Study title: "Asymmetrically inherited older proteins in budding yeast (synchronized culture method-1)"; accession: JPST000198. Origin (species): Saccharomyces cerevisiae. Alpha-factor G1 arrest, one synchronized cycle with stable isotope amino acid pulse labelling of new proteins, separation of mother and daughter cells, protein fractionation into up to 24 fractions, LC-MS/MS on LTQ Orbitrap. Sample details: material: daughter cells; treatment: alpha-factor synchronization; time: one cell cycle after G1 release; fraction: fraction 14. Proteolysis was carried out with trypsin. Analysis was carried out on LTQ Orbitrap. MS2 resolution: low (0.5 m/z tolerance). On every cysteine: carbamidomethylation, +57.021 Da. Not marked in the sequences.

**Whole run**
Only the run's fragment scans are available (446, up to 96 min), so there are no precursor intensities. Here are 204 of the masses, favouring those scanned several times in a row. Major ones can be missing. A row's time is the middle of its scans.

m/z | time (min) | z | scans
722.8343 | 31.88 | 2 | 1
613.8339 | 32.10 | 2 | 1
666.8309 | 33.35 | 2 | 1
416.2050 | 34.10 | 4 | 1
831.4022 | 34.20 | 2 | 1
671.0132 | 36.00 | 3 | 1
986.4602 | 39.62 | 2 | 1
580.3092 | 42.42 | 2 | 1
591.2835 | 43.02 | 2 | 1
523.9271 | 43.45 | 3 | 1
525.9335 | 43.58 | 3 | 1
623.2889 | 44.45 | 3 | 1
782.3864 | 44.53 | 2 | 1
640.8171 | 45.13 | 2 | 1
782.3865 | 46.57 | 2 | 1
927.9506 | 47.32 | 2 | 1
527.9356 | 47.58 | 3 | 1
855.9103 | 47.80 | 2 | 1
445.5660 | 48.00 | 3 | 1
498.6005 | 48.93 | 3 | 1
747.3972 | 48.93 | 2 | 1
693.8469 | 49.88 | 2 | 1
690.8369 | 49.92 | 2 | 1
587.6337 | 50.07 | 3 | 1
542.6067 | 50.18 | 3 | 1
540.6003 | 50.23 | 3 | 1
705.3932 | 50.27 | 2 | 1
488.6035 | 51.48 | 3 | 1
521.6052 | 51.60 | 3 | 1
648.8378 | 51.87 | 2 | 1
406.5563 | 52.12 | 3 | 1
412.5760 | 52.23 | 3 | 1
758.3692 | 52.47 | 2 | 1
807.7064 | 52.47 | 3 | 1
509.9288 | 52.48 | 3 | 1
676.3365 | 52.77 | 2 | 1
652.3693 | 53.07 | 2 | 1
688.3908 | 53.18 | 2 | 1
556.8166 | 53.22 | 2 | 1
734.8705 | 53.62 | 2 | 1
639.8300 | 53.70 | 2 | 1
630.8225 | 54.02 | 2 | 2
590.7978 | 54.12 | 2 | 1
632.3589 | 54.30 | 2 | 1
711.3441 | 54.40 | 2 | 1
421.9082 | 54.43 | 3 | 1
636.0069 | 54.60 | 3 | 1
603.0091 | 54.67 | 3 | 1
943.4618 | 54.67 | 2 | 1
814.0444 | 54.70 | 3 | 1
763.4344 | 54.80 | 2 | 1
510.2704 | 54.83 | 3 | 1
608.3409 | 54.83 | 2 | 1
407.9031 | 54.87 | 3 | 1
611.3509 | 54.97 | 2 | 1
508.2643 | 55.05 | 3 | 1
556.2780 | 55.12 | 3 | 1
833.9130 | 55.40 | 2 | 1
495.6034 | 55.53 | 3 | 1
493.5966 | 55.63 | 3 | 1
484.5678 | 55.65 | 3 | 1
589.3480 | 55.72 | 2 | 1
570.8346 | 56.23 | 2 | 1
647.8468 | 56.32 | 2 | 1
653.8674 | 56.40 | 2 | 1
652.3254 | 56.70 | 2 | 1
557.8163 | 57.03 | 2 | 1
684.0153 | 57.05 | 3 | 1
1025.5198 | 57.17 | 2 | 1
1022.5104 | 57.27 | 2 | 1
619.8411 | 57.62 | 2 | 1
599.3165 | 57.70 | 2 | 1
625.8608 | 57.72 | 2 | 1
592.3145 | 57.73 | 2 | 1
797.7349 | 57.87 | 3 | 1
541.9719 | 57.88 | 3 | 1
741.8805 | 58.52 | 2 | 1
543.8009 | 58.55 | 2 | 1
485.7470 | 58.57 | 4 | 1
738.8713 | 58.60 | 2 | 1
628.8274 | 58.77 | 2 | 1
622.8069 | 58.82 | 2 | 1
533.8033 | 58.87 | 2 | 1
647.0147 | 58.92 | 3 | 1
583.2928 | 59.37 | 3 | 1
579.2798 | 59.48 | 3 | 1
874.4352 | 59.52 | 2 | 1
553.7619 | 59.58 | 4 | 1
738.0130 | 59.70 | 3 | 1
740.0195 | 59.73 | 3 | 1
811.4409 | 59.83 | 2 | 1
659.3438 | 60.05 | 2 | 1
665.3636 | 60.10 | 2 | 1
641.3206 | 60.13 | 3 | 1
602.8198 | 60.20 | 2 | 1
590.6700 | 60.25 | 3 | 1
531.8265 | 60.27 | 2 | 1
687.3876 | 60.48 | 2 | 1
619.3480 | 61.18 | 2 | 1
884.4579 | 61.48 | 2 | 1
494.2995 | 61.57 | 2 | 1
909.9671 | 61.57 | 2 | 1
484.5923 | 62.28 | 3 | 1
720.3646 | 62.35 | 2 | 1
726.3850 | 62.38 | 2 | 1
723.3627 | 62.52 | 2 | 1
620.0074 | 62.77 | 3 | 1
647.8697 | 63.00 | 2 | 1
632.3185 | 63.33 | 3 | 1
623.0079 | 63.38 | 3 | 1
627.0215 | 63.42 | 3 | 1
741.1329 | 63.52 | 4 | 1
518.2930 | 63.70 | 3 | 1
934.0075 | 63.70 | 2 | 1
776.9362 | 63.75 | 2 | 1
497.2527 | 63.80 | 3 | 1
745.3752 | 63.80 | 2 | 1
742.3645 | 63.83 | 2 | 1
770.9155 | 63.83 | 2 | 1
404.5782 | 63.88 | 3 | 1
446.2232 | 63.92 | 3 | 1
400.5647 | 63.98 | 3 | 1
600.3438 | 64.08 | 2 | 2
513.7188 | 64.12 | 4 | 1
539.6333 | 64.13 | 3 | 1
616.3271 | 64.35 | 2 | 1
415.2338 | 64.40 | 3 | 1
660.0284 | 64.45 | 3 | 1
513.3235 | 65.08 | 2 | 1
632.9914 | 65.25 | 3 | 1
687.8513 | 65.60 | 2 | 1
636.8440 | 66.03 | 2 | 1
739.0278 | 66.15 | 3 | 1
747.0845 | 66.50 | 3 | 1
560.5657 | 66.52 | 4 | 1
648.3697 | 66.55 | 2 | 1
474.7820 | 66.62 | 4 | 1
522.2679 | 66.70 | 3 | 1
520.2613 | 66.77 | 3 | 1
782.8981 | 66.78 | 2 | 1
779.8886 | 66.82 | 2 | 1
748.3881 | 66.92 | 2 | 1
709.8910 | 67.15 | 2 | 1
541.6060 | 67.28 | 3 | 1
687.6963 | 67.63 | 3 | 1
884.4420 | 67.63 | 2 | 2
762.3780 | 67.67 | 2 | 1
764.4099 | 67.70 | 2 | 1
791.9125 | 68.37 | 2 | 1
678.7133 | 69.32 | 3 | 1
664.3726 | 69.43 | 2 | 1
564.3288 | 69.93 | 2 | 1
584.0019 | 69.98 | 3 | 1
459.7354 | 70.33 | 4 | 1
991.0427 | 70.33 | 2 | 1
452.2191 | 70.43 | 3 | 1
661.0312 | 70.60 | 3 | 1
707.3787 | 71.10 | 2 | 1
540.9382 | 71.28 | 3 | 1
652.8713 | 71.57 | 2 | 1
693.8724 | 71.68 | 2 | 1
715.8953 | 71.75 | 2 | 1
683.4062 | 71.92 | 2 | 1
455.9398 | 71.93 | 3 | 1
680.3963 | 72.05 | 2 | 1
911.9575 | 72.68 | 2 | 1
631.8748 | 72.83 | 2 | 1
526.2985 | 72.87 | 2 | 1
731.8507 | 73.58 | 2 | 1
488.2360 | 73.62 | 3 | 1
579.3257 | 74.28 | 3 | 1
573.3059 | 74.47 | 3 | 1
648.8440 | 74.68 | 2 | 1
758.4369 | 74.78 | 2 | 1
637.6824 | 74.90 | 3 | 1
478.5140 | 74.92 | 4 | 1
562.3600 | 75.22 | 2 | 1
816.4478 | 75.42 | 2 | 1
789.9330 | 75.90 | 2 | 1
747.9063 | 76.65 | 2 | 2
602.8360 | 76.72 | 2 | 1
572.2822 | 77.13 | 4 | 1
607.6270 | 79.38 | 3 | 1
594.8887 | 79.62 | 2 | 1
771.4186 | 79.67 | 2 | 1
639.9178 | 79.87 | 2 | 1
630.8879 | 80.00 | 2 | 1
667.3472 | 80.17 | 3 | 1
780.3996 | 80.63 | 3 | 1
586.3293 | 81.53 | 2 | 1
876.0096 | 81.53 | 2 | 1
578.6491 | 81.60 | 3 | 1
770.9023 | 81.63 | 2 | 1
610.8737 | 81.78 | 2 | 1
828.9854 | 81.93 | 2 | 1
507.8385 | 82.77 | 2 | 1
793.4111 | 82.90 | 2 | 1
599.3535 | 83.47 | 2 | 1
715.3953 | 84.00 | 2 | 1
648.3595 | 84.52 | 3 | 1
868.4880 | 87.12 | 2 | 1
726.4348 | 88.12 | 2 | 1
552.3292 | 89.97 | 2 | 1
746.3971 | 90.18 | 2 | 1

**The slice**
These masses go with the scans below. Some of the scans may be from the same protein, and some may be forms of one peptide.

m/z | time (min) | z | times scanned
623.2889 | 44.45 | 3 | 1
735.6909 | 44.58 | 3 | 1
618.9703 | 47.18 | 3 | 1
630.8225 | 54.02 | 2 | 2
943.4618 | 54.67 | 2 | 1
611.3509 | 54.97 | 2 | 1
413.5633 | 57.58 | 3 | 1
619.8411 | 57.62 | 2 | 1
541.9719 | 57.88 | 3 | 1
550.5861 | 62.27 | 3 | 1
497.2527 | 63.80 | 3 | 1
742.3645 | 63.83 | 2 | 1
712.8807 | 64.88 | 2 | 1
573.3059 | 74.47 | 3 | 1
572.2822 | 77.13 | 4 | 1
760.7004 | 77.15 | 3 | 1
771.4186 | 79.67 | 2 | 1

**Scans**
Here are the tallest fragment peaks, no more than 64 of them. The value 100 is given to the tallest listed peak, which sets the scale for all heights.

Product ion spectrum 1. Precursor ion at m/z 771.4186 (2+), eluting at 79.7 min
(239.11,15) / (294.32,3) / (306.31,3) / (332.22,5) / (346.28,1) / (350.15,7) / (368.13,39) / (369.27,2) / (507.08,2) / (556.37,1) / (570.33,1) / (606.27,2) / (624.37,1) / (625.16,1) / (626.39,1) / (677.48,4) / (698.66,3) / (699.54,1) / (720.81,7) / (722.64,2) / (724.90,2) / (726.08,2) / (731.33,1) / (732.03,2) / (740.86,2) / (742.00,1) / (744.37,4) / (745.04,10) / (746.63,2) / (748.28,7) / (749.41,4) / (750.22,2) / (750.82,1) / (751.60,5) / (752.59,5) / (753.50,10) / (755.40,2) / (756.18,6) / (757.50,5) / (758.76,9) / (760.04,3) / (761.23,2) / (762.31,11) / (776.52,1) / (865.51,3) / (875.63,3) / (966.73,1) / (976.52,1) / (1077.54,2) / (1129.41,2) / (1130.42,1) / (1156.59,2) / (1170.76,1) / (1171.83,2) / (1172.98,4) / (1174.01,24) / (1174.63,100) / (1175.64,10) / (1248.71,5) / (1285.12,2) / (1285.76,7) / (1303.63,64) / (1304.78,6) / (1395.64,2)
Fragment ions: 677.48 is y5; 875.63 is y7 +VV; 1077.54 is y9 +TT; 1174.63 is y10 +P; 1303.63 is y11 +E; 720.81 is y12 2+ +H; 239.11 is b2 +TH; 368.13 is b3 +E; 865.51 is b8; 1285.76 is y11-H2O; 350.15 is b3-H2O; 748.28 is b7-H2O; 762.31 is prec-H2O 2+; 369.27 is b3 isotope; 1175.64 is y10 isotope; 1304.78 is y11 isotope
Call: THEPTTVVTYLFK(+6.02) 99%
From: Arginine--tRNA ligase, cytoplasmic (YDR341C, Q05506)

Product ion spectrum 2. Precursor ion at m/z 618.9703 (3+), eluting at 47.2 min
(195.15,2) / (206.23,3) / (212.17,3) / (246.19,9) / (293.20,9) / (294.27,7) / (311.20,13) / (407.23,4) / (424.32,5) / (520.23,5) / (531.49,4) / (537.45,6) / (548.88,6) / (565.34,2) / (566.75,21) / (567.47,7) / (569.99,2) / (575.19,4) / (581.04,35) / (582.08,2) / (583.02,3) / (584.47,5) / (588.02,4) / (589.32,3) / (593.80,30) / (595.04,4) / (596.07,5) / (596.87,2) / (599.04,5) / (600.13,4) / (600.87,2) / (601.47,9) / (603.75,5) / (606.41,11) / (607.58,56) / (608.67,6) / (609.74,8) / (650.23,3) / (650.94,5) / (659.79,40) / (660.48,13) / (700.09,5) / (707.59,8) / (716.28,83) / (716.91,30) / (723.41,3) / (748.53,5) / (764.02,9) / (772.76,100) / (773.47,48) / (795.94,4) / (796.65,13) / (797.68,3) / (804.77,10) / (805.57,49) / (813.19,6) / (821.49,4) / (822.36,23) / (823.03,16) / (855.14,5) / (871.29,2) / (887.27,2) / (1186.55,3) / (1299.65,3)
Fragment ions: 246.19 is y2 +VK; 566.75 is y9 2+; 659.79 is y11 2+ +AD; 716.28 is y12 2+ +L; 772.76 is y13 2+ +I; 822.36 is y14 2+ +V; 581.04 is y15 3+ +P; 212.17 is b2 +NP; 311.20 is b3 +V; 424.32 is b4 +I; 601.47 is b11 2+; 805.57 is b14 2+ +RHD; 855.14 is b15 2+ +V; 764.02 is y13-H2O 2+; 195.15 is b2-NH3; 293.20 is b3-H2O; 407.23 is b4-NH3; 520.23 is b5-NH3; 796.65 is b14-H2O 2+
Call: NPVILADACCSRHDVK 99%
From: Pyruvate decarboxylase isozyme 1 (PDC1, P06169)

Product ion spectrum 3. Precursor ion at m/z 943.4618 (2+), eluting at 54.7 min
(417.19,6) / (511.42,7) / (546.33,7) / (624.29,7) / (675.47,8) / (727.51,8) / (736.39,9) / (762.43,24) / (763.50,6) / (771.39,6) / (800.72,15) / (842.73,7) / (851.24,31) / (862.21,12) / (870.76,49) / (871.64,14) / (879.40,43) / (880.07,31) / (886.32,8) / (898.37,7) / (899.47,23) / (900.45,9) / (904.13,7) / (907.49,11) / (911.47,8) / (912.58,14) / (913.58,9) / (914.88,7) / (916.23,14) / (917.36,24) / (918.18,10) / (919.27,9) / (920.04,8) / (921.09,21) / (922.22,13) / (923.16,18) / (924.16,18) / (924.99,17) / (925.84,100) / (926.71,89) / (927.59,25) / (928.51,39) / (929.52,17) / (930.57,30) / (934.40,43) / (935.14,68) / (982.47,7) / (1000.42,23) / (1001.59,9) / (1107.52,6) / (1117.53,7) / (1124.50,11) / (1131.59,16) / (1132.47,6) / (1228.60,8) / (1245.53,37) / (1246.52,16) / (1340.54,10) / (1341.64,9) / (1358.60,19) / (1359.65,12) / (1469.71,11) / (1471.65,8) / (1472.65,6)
Fragment ions: 417.19 is y3 +NRK; 546.33 is y4 +E; 675.47 is y5 +E; 762.43 is y6 +S; 899.47 is y7 +H; 1000.42 is y8 +T; 1131.59 is y9 +M; 1245.53 is y10 +N; 1358.60 is y11 +L; 1471.65 is y12 +L; 736.39 is y12 2+; 800.72 is y14 2+ +GA; 851.24 is y15 2+ +T; 886.32 is b9; 1124.50 is b11 +TH; 1340.54 is b13 +SE; 1469.71 is b14 +E; 870.76 is b16 2+ +NR; 982.47 is y8-H2O; 1228.60 is y10-NH3; 511.42 is b6-NH3; 624.29 is b7-NH3; 1107.52 is b11-NH3; 727.51 is y12-H2O 2+ or a8; 934.40 is prec-H2O 2+; 763.50 is y6 isotope; 900.45 is y7 isotope; 1001.59 is y8 isotope; 1132.47 is y9 isotope; 1246.52 is y10 isotope; 1341.64 is b13 isotope; 1359.65 is y11 isotope; 1472.65 is y12 isotope
Call: NATGALLNMTHSEENRK 99%
From: Vacuolar protein 8 (VAC8, P39968)

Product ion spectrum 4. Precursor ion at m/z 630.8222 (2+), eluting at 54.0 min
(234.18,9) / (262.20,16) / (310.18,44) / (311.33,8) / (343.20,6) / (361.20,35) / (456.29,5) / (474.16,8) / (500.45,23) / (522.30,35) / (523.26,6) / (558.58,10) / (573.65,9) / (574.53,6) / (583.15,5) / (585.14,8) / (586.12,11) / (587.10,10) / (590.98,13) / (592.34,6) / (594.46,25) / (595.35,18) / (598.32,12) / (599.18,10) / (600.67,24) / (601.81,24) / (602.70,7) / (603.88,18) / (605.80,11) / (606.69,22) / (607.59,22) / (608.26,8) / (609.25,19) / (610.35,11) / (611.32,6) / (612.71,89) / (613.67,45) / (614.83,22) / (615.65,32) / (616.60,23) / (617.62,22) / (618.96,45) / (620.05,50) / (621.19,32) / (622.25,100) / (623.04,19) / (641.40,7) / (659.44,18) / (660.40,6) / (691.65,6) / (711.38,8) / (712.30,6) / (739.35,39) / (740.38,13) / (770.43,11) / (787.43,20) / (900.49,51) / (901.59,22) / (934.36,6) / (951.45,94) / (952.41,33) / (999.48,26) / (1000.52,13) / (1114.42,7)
Fragment ions: 310.18 is y2 +YK; 522.30 is y4 +PD; 659.44 is y5 +H; 787.43 is y6 +Q; 900.49 is y7 +L; 999.48 is y8 +V; 500.45 is y8 2+; 262.20 is b2 +NF; 361.20 is b3 +V; 474.16 is b4 +L; 739.35 is b6 +QH; 951.45 is b8 +PD; 1114.42 is b9 +Y; 641.40 is y5-H2O; 343.20 is b3-H2O; 456.29 is b4-H2O; 934.36 is b8-NH3; 234.18 is a2; 711.38 is a6; 622.25 is prec-H2O 2+; 523.26 is y4 isotope; 660.40 is y5 isotope; 740.38 is b6 isotope; 901.59 is y7 isotope; 952.41 is b8 isotope; 1000.52 is y8 isotope
Call: NFVLQHPDYK 99%
From: Glutamate--cysteine ligase (GSH1, P32477)

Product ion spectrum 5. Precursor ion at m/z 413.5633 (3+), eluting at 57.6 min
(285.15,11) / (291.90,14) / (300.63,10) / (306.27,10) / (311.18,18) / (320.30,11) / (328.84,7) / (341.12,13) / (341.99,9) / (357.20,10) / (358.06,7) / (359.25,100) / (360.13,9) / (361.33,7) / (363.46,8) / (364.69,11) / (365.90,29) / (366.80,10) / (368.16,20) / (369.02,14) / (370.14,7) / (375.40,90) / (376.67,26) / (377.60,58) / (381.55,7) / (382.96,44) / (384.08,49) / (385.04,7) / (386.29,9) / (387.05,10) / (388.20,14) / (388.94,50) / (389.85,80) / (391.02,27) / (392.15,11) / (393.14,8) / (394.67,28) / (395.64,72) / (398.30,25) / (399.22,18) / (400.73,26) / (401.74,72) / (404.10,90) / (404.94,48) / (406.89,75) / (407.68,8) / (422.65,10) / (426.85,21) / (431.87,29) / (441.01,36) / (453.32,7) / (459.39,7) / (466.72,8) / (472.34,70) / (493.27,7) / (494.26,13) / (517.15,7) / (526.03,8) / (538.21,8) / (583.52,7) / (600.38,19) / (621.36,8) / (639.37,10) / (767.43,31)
Fragment ions: 359.25 is y3 +PDK; 472.34 is y4 +I; 600.38 is y5 +Q; 300.63 is y5 2+; 357.20 is y6 2+ +L; 400.73 is y7 2+ +S; 526.03 is y9 2+ +HL; 639.37 is b6; 320.30 is b6 2+; 767.43 is b7 +Q; 384.08 is b7 2+; 441.01 is b8 2+ +I; 621.36 is b6-H2O; 360.13 is y3 isotope
Call: TSHLSLQIPDK 95%
From: Mannosyl-oligosaccharide glucosidase (CWH41, P53008)

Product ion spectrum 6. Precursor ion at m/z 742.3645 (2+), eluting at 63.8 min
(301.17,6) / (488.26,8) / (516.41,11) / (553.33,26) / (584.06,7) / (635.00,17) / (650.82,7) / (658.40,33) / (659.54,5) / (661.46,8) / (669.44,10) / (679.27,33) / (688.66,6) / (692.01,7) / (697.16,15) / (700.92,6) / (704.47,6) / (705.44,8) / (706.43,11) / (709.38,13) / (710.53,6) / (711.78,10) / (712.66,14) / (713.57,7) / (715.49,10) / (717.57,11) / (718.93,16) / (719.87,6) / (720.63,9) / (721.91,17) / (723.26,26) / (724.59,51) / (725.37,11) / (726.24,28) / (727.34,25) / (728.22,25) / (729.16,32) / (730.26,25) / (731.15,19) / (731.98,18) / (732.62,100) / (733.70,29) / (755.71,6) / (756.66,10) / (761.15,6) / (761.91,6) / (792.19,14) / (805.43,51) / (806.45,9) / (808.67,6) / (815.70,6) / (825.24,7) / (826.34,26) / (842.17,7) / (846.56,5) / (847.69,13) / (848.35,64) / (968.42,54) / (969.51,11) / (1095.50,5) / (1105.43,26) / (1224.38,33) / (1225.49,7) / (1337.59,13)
Fragment ions: 658.40 is y6; 805.43 is y7 +F; 968.42 is y8 +Y; 1105.43 is y9 +H; 553.33 is y9 2+; 635.00 is y10 2+ +Y; 692.01 is y11 2+ +N; 679.27 is b5; 826.34 is b6 +F; 1095.50 is b9 +PTA; 1224.38 is b10 +E; 1337.59 is b11 +L; 669.44 is b11 2+; 488.26 is a4; 659.54 is y6 isotope; 806.45 is y7 isotope; 969.51 is y8 isotope; 1225.49 is b10 isotope
Call: TNYHYFPTAELK 99%
From: Pro-apoptotic serine protease NMA111 (NMA111, P53920)

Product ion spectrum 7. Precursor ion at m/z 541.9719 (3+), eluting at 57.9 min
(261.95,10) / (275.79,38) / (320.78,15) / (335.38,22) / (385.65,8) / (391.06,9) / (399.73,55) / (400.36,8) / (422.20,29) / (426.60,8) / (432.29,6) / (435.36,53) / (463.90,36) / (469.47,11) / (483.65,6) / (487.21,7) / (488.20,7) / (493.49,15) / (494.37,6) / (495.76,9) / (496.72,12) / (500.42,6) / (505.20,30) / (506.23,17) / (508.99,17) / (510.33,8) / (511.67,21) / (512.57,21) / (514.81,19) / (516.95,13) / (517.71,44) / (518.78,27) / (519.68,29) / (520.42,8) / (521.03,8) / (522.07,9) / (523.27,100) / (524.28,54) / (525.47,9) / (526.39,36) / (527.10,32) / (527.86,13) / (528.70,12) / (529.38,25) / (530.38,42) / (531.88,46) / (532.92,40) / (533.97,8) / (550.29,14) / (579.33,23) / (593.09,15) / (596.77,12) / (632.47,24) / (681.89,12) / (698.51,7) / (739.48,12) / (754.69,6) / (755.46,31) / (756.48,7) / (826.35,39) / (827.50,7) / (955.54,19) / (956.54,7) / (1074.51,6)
Fragment ions: none made
Call: none found

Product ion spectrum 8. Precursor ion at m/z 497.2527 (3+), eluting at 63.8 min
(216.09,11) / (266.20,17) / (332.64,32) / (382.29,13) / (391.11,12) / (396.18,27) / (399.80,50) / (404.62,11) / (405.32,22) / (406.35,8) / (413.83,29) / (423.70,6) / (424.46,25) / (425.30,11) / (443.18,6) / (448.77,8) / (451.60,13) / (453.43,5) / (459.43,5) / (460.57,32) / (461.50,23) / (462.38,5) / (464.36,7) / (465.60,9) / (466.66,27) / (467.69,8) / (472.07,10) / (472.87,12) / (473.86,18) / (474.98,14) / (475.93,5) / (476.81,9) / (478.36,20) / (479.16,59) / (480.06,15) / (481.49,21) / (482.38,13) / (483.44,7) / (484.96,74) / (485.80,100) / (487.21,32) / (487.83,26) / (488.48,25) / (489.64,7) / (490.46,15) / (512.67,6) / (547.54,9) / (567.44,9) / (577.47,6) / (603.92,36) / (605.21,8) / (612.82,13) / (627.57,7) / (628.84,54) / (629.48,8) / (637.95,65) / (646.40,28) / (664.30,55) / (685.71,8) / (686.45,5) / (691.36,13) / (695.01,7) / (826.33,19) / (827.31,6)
Relative to scan 6, this peptide measures about 6.02 Da heavier. Shared peaks include that scan's b6. Shifted by that mass, divided by the ion's charge: scan 6's y6 to 664.30, y10 2+ to 637.95, y11 2+ to 695.01.
Fragment ions: 266.20 is y2 +LK(+6.02); 567.44 is y5 +TAE; 664.30 is y6 +P; 332.64 is y6 2+; 487.83 is y8 2+ +YF; 637.95 is y10 2+ +YH; 695.01 is y11 2+ +N; 216.09 is b2 +TN; 826.33 is b6; 413.83 is b6 2+; 512.67 is b8 2+ +PT; 612.82 is b10 2+ +AE; 603.92 is b10-H2O 2+; 827.31 is b6 isotope
Call: TNYHYFPTAELK(+6.02) 99%
From: Pro-apoptotic serine protease NMA111 (NMA111, P53920)

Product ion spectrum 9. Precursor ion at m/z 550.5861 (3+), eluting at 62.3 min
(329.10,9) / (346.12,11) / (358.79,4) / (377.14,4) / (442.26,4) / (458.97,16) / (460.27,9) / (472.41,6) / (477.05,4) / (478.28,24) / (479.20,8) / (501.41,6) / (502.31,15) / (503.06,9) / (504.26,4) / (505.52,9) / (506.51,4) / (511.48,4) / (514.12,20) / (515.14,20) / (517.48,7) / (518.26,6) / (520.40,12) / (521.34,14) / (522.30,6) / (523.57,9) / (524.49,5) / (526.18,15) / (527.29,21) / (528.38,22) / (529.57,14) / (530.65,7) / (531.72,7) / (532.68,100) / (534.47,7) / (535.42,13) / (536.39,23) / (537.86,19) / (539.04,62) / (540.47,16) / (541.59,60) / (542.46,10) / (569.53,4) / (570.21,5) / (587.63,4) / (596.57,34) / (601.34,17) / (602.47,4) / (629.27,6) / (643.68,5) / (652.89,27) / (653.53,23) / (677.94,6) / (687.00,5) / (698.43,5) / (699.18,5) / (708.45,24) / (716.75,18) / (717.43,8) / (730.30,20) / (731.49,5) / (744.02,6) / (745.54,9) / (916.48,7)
Fragment ions: 377.14 is y3 +VMK; 514.12 is y4 +H; 601.34 is y5 +S; 730.30 is y6 +E; 916.48 is y7 +W; 502.31 is y8 2+ +S; 596.57 is y10 2+ +ST; 652.89 is y11 2+ +L; 716.75 is y12 2+ +Q; 478.28 is y12 3+; 745.54 is y13 2+ +G; 346.12 is b3 +CGQ; 458.97 is b4 or y7 2+; 602.47 is y5 isotope; 731.49 is y6 isotope
Call: CGQLSTSWESHVMK 99%
From: AP-3 complex subunit beta (APL6, P46682)

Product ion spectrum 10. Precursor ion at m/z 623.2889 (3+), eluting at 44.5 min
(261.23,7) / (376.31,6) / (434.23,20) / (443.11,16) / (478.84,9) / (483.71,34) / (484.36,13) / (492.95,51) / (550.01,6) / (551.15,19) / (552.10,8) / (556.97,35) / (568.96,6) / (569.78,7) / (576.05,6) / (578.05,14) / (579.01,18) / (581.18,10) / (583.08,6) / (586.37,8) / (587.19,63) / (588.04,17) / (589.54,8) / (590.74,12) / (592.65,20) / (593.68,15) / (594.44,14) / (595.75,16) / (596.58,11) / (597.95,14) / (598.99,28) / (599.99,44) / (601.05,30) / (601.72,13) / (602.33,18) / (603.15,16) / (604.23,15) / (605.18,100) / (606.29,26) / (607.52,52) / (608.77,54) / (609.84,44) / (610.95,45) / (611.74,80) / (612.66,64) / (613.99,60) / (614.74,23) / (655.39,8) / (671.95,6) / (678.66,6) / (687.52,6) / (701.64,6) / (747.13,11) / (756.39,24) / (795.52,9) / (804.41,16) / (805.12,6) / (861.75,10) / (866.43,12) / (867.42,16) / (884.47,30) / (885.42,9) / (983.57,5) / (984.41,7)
Fragment ions: 655.39 is y5; 756.39 is y6 +T; 884.47 is y7 +Q; 983.57 is y8 +V; 984.41 is b8; 492.95 is b8 2+; 556.97 is b9 2+ +Q; 607.52 is b10 2+ +T; 687.52 is b11 2+ +C; 443.11 is b7 2+ or y7 2+; 867.42 is y7-NH3 or b7-H2O
Call: HSHYVCTVQTCLDNK(+6.02) 60%
From: E3 ubiquitin-protein ligase HEL2 (HEL2, Q05580), if the peptide is right

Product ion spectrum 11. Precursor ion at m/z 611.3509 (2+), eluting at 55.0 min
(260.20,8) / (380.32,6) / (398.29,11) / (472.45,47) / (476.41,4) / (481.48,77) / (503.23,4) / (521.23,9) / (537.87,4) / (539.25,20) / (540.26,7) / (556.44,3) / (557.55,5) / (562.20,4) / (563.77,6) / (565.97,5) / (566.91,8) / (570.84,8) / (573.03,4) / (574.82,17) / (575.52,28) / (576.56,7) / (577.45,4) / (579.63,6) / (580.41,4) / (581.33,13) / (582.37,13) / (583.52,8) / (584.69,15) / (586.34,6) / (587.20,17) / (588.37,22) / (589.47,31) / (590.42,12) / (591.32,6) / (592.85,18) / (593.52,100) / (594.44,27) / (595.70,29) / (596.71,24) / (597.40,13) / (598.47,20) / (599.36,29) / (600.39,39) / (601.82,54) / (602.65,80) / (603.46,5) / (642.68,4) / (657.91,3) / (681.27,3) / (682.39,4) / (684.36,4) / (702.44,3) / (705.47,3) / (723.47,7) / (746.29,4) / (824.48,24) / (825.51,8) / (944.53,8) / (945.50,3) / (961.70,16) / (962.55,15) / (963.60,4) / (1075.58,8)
Fragment ions: 595.70 is y5; 824.48 is y7 +TQ; 961.70 is y8 +H; 398.29 is b3 +FIH; 705.47 is y6-H2O; 472.45 is y8-H2O 2+; 380.32 is b3-H2O; 481.48 is y8 2+ or b4-H2O; 602.65 is prec-H2O 2+; 825.51 is y7 isotope
Call: FIHTQLSEIK(+6.02) 99%
From: Nucleoporin NUP192 (NUP192, P47054)

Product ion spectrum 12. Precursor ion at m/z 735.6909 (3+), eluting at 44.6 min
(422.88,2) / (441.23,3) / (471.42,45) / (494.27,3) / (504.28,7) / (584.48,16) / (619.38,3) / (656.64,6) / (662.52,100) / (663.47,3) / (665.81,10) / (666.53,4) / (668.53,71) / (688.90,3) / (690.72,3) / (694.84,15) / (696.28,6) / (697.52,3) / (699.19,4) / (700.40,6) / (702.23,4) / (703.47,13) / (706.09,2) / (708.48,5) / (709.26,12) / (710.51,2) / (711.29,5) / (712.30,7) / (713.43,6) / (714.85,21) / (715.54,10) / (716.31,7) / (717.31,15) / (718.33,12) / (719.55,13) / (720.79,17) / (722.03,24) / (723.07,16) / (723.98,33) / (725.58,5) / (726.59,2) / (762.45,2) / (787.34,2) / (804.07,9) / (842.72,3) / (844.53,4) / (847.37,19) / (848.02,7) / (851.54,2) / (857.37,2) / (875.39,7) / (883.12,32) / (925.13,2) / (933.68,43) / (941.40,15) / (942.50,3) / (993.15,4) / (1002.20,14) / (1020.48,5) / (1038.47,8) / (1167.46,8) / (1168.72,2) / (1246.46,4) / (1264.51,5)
Fragment ions: 504.28 is y4; 619.38 is y5 +D; 844.53 is y7 +PK; 941.40 is y8 +P; 471.42 is y8 2+; 1167.46 is y10 +PE; 584.48 is y10 2+; 665.81 is y11 2+ +Y; 804.07 is y13 2+ +YI; 883.12 is y15 2+ +AS; 933.68 is y16 2+ +T; 1002.20 is y17 2+ +H; 668.53 is y17 3+; 441.23 is b4; 762.45 is b7 +ASY; 875.39 is b8 +I; 1038.47 is b9 +Y; 1264.51 is b11 +PE; 851.54 is b15 2+; 494.27 is b5-H2O; 857.37 is b8-H2O; 1246.46 is b11-H2O; 720.79 is b13-H2O 2+; 847.37 is y14 2+ or a8; 942.50 is y8 isotope
Call: TTHTASYIYPEPPKDNNTR 99%
From: 25S rRNA (cytosine(2278)-C(5))-methyltransferase (RCM1, P53972)

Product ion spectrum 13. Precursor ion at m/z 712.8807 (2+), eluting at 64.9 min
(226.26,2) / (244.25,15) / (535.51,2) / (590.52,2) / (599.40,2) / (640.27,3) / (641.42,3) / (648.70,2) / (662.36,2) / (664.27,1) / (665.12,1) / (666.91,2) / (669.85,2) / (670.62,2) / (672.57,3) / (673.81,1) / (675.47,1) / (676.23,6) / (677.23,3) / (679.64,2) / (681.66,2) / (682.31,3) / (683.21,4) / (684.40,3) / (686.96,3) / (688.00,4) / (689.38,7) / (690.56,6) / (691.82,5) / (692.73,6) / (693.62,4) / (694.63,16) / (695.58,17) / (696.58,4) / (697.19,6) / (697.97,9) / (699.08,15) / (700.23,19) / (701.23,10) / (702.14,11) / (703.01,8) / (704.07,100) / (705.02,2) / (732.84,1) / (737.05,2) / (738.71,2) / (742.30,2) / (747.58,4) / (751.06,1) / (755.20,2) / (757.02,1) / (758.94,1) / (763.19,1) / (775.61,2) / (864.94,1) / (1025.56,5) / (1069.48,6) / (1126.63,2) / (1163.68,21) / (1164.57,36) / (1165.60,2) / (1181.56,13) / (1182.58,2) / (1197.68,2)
Fragment ions: 244.25 is y2 +PK; 1069.48 is y9; 535.51 is y9 2+; 1181.56 is b10; 599.40 is b5-NH3; 1163.68 is b10-H2O; 1164.57 is b10-NH3 or y10-H2O; 704.07 is prec-H2O 2+
Call: QNLPYHLLSDPK 95%
From: Peroxiredoxin DOT5 (DOT5, P40553)

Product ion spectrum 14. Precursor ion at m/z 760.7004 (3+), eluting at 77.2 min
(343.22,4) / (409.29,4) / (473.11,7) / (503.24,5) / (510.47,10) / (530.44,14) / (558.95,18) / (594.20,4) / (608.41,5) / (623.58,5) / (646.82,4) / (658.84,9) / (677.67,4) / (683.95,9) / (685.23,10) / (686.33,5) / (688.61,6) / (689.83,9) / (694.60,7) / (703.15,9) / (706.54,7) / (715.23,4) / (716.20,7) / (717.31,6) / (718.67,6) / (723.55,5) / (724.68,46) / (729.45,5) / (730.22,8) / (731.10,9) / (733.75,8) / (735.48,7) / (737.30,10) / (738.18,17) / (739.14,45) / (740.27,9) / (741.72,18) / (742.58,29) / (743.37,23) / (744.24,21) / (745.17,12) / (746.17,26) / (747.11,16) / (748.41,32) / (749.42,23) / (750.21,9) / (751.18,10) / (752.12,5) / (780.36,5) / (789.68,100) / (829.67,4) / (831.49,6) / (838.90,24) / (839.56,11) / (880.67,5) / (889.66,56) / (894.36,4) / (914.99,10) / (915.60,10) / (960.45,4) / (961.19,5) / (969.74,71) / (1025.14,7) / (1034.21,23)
Fragment ions: 409.29 is y3 +PHR; 510.47 is y4 +T; 831.49 is y7 +HAI; 530.44 is y9 2+ +DL; 558.95 is y10 2+ +G; 608.41 is y11 2+ +V; 658.84 is y12 2+ +T; 739.14 is y13 2+ +C; 789.68 is y14 2+ +T; 838.90 is y15 2+ +V; 889.66 is y16 2+ +T; 969.74 is y17 2+ +C; 1034.21 is y18 2+ +E; 689.83 is y18 3+; 343.22 is b4; 503.24 is b5 +C; 685.23 is b7-H2O; 703.15 is b7 or b20 3+; 686.33 is b7-H2O isotope
Call: GGVECTVTCTVGDLHAITPHR 99%
From: Pro-apoptotic serine protease NMA111 (NMA111, P53920)

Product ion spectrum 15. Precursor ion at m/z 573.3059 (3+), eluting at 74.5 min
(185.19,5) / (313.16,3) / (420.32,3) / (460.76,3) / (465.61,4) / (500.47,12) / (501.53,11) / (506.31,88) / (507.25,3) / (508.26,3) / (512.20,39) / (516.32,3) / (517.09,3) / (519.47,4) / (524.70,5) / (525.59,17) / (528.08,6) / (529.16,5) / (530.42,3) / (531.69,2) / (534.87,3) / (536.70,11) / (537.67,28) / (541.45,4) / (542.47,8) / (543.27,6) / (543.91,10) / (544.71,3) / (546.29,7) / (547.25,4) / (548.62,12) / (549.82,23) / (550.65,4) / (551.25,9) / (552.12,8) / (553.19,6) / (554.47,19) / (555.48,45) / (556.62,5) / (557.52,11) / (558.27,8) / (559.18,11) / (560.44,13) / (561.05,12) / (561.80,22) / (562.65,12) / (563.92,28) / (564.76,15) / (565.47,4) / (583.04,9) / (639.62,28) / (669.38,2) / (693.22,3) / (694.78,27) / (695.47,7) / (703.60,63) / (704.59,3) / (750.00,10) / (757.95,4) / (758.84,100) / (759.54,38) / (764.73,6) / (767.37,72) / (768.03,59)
Fragment ions: 420.32 is y3 +WSK; 557.52 is y4 +H; 460.76 is y7 2+ +HLL; 525.59 is y8 2+ +E; 583.04 is y9 2+ +D; 639.62 is y10 2+ +I; 703.60 is y11 2+ +Q; 767.37 is y12 2+ +Q; 512.20 is y12 3+; 549.82 is y13 3+ +L; 185.19 is b2 +AL; 313.16 is b3 +Q; 554.47 is b5 +QI; 669.38 is b6 +D
Call: ALQQIDEHLLHWSK 99%
From: Protein MAK16 (MAK16, P10962)

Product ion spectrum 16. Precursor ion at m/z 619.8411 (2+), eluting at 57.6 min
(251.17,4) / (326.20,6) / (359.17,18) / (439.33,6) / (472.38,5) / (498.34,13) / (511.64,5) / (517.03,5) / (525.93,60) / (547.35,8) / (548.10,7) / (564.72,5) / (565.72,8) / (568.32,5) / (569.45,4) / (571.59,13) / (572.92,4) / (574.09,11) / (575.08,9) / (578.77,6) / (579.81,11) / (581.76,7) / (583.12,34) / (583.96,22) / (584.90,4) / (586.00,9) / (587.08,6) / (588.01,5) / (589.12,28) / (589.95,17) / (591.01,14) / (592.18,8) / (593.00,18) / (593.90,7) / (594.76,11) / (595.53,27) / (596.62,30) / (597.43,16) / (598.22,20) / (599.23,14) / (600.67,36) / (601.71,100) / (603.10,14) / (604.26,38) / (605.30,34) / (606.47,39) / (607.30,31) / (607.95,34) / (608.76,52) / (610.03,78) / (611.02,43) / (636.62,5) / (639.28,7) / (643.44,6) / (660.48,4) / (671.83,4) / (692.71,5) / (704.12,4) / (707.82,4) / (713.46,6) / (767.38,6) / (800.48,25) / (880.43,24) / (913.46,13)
Same neutral mass as scan 5, in a different charge state and at about the same time. Shared peaks include that scan's b6, b7, y3, y4 and y9 2+.
Fragment ions: 359.17 is y3 +PDK; 472.38 is y4 +I; 713.46 is y6 +LQ; 800.48 is y7 +S; 913.46 is y8 +L; 525.93 is y9 2+ +H; 326.20 is b3 +TSH; 439.33 is b4 +L; 639.28 is b6 +SL; 767.38 is b7 +Q; 880.43 is b8 +I
Call: TSHLSLQIPDK 99%
From: Mannosyl-oligosaccharide glucosidase (CWH41, P53008)

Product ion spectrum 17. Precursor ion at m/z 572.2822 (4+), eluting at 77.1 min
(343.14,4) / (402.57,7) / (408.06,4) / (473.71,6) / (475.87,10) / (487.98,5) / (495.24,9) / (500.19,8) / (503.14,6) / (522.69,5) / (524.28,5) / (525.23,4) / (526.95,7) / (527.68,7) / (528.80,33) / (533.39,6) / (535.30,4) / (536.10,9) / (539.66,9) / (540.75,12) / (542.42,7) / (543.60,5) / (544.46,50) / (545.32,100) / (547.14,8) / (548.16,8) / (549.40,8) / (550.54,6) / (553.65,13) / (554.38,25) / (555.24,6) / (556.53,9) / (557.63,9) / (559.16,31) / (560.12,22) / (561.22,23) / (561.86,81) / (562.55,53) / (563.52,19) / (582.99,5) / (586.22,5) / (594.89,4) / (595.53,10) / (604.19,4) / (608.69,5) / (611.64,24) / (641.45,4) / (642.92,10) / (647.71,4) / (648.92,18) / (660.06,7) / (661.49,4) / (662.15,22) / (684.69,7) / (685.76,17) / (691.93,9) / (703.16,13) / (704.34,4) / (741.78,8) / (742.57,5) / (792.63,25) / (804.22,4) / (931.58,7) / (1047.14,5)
Against scan 14, the neutral mass is about 6.02 Da heavier. The peaks in common include that scan's b4 and b5. Moved by the same mass, divided by the ion's charge: that scan's y12 2+ to 662.15, y14 2+ to 792.63, y18 3+ to 691.93.
Fragment ions: 475.87 is y8 2+; 662.15 is y12 2+; 495.24 is y13 3+ +C; 792.63 is y14 2+ +T; 528.80 is y14 3+; 595.53 is y16 3+ +TV; 648.92 is y17 3+ +C; 691.93 is y18 3+ +E; 343.14 is b4; 503.14 is b5 +C; 604.19 is b6 +T; 804.22 is b8 +VT; 586.22 is b6-H2O; 561.86 is y10 2+ or y15 3+; 611.64 is y11 2+ or b12 2+; 703.16 is b7 or b20 3+
Call: GGVECTVTCTVGDLHAITPHR(+6.02) 99%
From: Pro-apoptotic serine protease NMA111 (NMA111, P53920)

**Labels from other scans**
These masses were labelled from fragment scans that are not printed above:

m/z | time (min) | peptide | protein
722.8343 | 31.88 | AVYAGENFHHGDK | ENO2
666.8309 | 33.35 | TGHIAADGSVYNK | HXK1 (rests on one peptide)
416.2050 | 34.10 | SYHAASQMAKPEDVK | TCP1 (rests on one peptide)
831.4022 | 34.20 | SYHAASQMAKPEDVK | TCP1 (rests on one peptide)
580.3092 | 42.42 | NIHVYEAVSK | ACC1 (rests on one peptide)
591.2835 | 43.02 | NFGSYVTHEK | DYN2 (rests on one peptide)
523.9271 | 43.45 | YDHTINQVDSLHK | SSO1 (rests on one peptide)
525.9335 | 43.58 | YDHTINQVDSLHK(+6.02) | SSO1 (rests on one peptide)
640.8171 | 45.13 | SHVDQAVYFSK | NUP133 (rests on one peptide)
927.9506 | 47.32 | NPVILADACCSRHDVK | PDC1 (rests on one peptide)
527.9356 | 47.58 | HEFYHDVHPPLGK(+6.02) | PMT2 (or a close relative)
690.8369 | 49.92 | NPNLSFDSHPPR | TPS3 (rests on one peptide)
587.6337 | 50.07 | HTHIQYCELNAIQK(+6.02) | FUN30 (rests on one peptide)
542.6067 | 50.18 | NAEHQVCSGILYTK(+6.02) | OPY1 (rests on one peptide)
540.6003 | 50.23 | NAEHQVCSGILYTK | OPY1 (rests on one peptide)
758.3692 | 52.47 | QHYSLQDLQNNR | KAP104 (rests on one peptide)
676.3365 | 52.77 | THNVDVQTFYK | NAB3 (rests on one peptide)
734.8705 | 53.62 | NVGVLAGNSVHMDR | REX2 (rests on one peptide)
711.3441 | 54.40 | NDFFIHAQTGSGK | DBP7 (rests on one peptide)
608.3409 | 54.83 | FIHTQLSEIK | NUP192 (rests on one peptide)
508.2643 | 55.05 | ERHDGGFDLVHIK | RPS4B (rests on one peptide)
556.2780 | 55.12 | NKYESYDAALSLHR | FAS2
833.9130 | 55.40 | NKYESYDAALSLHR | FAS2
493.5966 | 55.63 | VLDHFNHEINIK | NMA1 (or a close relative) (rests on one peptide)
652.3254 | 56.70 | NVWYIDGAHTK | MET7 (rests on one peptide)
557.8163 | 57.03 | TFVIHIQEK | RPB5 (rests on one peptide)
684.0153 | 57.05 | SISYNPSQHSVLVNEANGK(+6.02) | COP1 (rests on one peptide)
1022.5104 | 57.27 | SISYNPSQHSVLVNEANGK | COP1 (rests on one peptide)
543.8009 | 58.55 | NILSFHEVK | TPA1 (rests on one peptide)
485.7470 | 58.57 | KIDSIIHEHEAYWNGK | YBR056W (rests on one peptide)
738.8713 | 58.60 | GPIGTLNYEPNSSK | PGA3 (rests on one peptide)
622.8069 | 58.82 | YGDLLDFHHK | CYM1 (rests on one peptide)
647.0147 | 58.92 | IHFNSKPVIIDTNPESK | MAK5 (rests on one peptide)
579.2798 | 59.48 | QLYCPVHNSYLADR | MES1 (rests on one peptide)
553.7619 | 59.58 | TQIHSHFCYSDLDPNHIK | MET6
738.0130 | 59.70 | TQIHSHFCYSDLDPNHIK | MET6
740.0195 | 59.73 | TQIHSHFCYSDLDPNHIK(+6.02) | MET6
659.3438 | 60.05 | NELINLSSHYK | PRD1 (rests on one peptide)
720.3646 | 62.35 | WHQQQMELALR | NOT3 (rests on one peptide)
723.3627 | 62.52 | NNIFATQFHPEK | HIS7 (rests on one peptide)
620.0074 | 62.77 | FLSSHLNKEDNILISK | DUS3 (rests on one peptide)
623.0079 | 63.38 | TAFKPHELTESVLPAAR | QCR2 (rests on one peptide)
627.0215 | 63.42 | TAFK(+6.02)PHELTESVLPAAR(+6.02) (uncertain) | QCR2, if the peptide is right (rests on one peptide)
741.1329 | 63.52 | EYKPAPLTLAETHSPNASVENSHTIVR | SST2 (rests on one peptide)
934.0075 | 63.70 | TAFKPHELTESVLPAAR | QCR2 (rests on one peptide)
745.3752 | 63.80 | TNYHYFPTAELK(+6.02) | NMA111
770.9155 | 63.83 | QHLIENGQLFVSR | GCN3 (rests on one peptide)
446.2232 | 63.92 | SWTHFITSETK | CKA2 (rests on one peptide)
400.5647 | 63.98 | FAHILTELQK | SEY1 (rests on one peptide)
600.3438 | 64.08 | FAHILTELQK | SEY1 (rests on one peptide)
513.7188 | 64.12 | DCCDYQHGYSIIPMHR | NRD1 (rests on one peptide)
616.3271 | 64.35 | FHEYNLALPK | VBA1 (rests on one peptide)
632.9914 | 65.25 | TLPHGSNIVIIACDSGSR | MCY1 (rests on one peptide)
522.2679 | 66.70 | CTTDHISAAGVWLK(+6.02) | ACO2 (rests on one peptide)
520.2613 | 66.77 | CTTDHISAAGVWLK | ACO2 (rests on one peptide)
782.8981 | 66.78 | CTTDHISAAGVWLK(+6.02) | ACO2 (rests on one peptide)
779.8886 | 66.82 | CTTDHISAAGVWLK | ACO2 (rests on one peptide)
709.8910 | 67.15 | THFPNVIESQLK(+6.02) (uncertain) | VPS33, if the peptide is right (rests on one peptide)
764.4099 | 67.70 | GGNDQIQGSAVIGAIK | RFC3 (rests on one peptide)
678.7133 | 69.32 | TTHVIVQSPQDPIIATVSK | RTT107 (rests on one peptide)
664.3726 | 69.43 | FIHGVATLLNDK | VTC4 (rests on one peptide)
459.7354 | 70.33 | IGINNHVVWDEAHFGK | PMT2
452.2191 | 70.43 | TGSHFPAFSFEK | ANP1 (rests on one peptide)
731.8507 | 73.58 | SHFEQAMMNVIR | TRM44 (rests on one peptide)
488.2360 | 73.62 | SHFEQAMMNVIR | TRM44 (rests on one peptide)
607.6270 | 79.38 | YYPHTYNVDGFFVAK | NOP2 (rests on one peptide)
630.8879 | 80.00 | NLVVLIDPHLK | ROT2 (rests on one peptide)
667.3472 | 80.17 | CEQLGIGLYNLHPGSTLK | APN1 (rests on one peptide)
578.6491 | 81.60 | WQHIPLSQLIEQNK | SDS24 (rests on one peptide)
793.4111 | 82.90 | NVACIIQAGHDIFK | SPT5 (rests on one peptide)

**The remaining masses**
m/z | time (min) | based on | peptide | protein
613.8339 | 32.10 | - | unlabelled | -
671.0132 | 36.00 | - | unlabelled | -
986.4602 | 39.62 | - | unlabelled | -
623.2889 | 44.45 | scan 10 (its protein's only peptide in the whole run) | HSHYVCTVQTCLDNK(+6.02) (uncertain) | HEL2, if the peptide is right (rests on one peptide)
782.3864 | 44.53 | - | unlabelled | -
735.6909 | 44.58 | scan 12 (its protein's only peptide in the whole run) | TTHTASYIYPEPPKDNNTR | RCM1 (rests on one peptide)
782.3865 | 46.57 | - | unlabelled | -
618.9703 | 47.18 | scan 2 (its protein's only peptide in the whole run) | NPVILADACCSRHDVK | PDC1 (rests on one peptide)
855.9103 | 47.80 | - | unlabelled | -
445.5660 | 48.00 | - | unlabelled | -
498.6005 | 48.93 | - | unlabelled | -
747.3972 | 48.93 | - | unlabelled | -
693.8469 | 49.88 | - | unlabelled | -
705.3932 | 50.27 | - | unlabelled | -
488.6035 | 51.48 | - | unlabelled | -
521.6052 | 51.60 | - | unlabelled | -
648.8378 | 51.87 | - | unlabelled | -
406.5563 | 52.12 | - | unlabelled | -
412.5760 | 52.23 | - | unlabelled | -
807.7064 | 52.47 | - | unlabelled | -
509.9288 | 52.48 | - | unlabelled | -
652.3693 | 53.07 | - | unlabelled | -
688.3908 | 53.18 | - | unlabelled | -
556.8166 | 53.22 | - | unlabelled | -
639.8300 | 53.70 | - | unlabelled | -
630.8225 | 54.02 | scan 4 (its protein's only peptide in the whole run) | NFVLQHPDYK | GSH1 (rests on one peptide)
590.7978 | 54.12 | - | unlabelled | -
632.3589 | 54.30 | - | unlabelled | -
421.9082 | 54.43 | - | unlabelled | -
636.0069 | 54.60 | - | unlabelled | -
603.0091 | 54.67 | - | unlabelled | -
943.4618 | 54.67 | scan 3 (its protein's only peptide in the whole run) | NATGALLNMTHSEENRK | VAC8 (rests on one peptide)
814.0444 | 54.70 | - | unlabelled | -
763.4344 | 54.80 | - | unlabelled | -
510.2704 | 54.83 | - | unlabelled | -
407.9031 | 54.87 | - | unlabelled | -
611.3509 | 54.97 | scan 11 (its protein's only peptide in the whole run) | FIHTQLSEIK(+6.02) | NUP192 (rests on one peptide)
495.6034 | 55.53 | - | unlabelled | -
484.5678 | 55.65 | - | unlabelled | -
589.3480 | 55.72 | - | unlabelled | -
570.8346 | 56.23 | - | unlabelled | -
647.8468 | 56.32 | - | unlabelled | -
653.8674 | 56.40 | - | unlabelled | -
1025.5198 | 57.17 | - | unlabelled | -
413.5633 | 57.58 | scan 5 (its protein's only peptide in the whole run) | TSHLSLQIPDK | CWH41 (rests on one peptide)
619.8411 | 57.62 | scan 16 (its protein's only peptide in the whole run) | TSHLSLQIPDK | CWH41 (rests on one peptide)
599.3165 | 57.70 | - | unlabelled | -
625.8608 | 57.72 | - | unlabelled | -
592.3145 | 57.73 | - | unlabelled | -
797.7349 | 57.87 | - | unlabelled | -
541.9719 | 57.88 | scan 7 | unlabelled | -
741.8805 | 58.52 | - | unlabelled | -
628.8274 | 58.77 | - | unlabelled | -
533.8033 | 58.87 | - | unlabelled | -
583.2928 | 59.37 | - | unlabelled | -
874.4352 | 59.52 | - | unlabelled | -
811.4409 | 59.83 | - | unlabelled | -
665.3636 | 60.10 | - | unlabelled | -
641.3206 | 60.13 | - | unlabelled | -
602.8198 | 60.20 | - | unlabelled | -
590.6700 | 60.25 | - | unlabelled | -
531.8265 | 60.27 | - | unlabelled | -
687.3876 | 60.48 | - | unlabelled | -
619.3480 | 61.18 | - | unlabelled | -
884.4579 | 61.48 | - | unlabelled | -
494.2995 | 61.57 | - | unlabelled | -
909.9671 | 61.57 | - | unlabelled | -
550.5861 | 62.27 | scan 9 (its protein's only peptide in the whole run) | CGQLSTSWESHVMK | APL6 (rests on one peptide)
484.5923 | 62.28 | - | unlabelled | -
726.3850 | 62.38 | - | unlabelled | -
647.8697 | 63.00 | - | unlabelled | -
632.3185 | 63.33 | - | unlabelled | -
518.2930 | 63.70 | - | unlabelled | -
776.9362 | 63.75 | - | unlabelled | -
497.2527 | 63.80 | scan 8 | TNYHYFPTAELK(+6.02) | NMA111
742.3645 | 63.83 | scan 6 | TNYHYFPTAELK | NMA111
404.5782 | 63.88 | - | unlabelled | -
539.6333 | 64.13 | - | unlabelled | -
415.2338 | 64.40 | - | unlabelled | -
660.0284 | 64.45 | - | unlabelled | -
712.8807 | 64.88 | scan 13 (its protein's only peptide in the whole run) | QNLPYHLLSDPK | DOT5 (rests on one peptide)
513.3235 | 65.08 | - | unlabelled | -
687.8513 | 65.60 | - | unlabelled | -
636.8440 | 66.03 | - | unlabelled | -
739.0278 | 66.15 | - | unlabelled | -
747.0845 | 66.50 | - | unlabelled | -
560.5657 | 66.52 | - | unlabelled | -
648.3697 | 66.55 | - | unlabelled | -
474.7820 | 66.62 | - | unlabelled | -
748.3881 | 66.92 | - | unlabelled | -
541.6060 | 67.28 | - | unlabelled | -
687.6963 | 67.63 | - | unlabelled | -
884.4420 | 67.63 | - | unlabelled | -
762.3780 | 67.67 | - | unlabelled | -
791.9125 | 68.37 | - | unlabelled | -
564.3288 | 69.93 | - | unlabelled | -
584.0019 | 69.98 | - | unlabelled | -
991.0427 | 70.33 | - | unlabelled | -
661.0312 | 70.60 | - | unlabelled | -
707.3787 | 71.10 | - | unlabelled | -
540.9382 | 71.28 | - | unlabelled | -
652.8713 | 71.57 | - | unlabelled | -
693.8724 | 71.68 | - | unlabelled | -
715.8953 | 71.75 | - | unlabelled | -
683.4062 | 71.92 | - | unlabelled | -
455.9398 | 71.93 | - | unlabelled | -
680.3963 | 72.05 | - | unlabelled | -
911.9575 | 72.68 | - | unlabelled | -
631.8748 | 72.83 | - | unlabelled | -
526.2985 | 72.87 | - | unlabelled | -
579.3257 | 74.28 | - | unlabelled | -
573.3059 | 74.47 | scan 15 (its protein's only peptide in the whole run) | ALQQIDEHLLHWSK | MAK16 (rests on one peptide)
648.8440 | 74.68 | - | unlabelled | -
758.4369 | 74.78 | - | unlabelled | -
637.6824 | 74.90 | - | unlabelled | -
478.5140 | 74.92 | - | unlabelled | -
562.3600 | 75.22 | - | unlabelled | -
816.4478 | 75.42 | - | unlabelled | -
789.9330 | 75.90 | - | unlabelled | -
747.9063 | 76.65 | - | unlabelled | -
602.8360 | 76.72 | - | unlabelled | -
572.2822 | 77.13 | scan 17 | GGVECTVTCTVGDLHAITPHR(+6.02) | NMA111
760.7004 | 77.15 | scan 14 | GGVECTVTCTVGDLHAITPHR | NMA111
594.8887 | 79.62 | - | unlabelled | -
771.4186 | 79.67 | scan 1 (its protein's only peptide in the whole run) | THEPTTVVTYLFK(+6.02) | YDR341C (rests on one peptide)
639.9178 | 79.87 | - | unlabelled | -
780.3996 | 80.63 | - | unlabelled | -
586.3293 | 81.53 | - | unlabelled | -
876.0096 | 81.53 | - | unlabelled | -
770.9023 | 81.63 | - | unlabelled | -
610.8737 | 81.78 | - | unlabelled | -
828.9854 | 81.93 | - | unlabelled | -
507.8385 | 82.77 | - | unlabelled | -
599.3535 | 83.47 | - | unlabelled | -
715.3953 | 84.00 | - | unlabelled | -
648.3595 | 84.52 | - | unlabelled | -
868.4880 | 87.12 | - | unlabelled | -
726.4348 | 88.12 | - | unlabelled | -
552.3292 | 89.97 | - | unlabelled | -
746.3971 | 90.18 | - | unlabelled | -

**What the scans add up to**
- Scans 6, 8, 14 and 17: 2 peptides of Pro-apoptotic serine protease NMA111 (NMA111, P53920). These scans cover residues 377-397 and 965-976 of its 997 residues.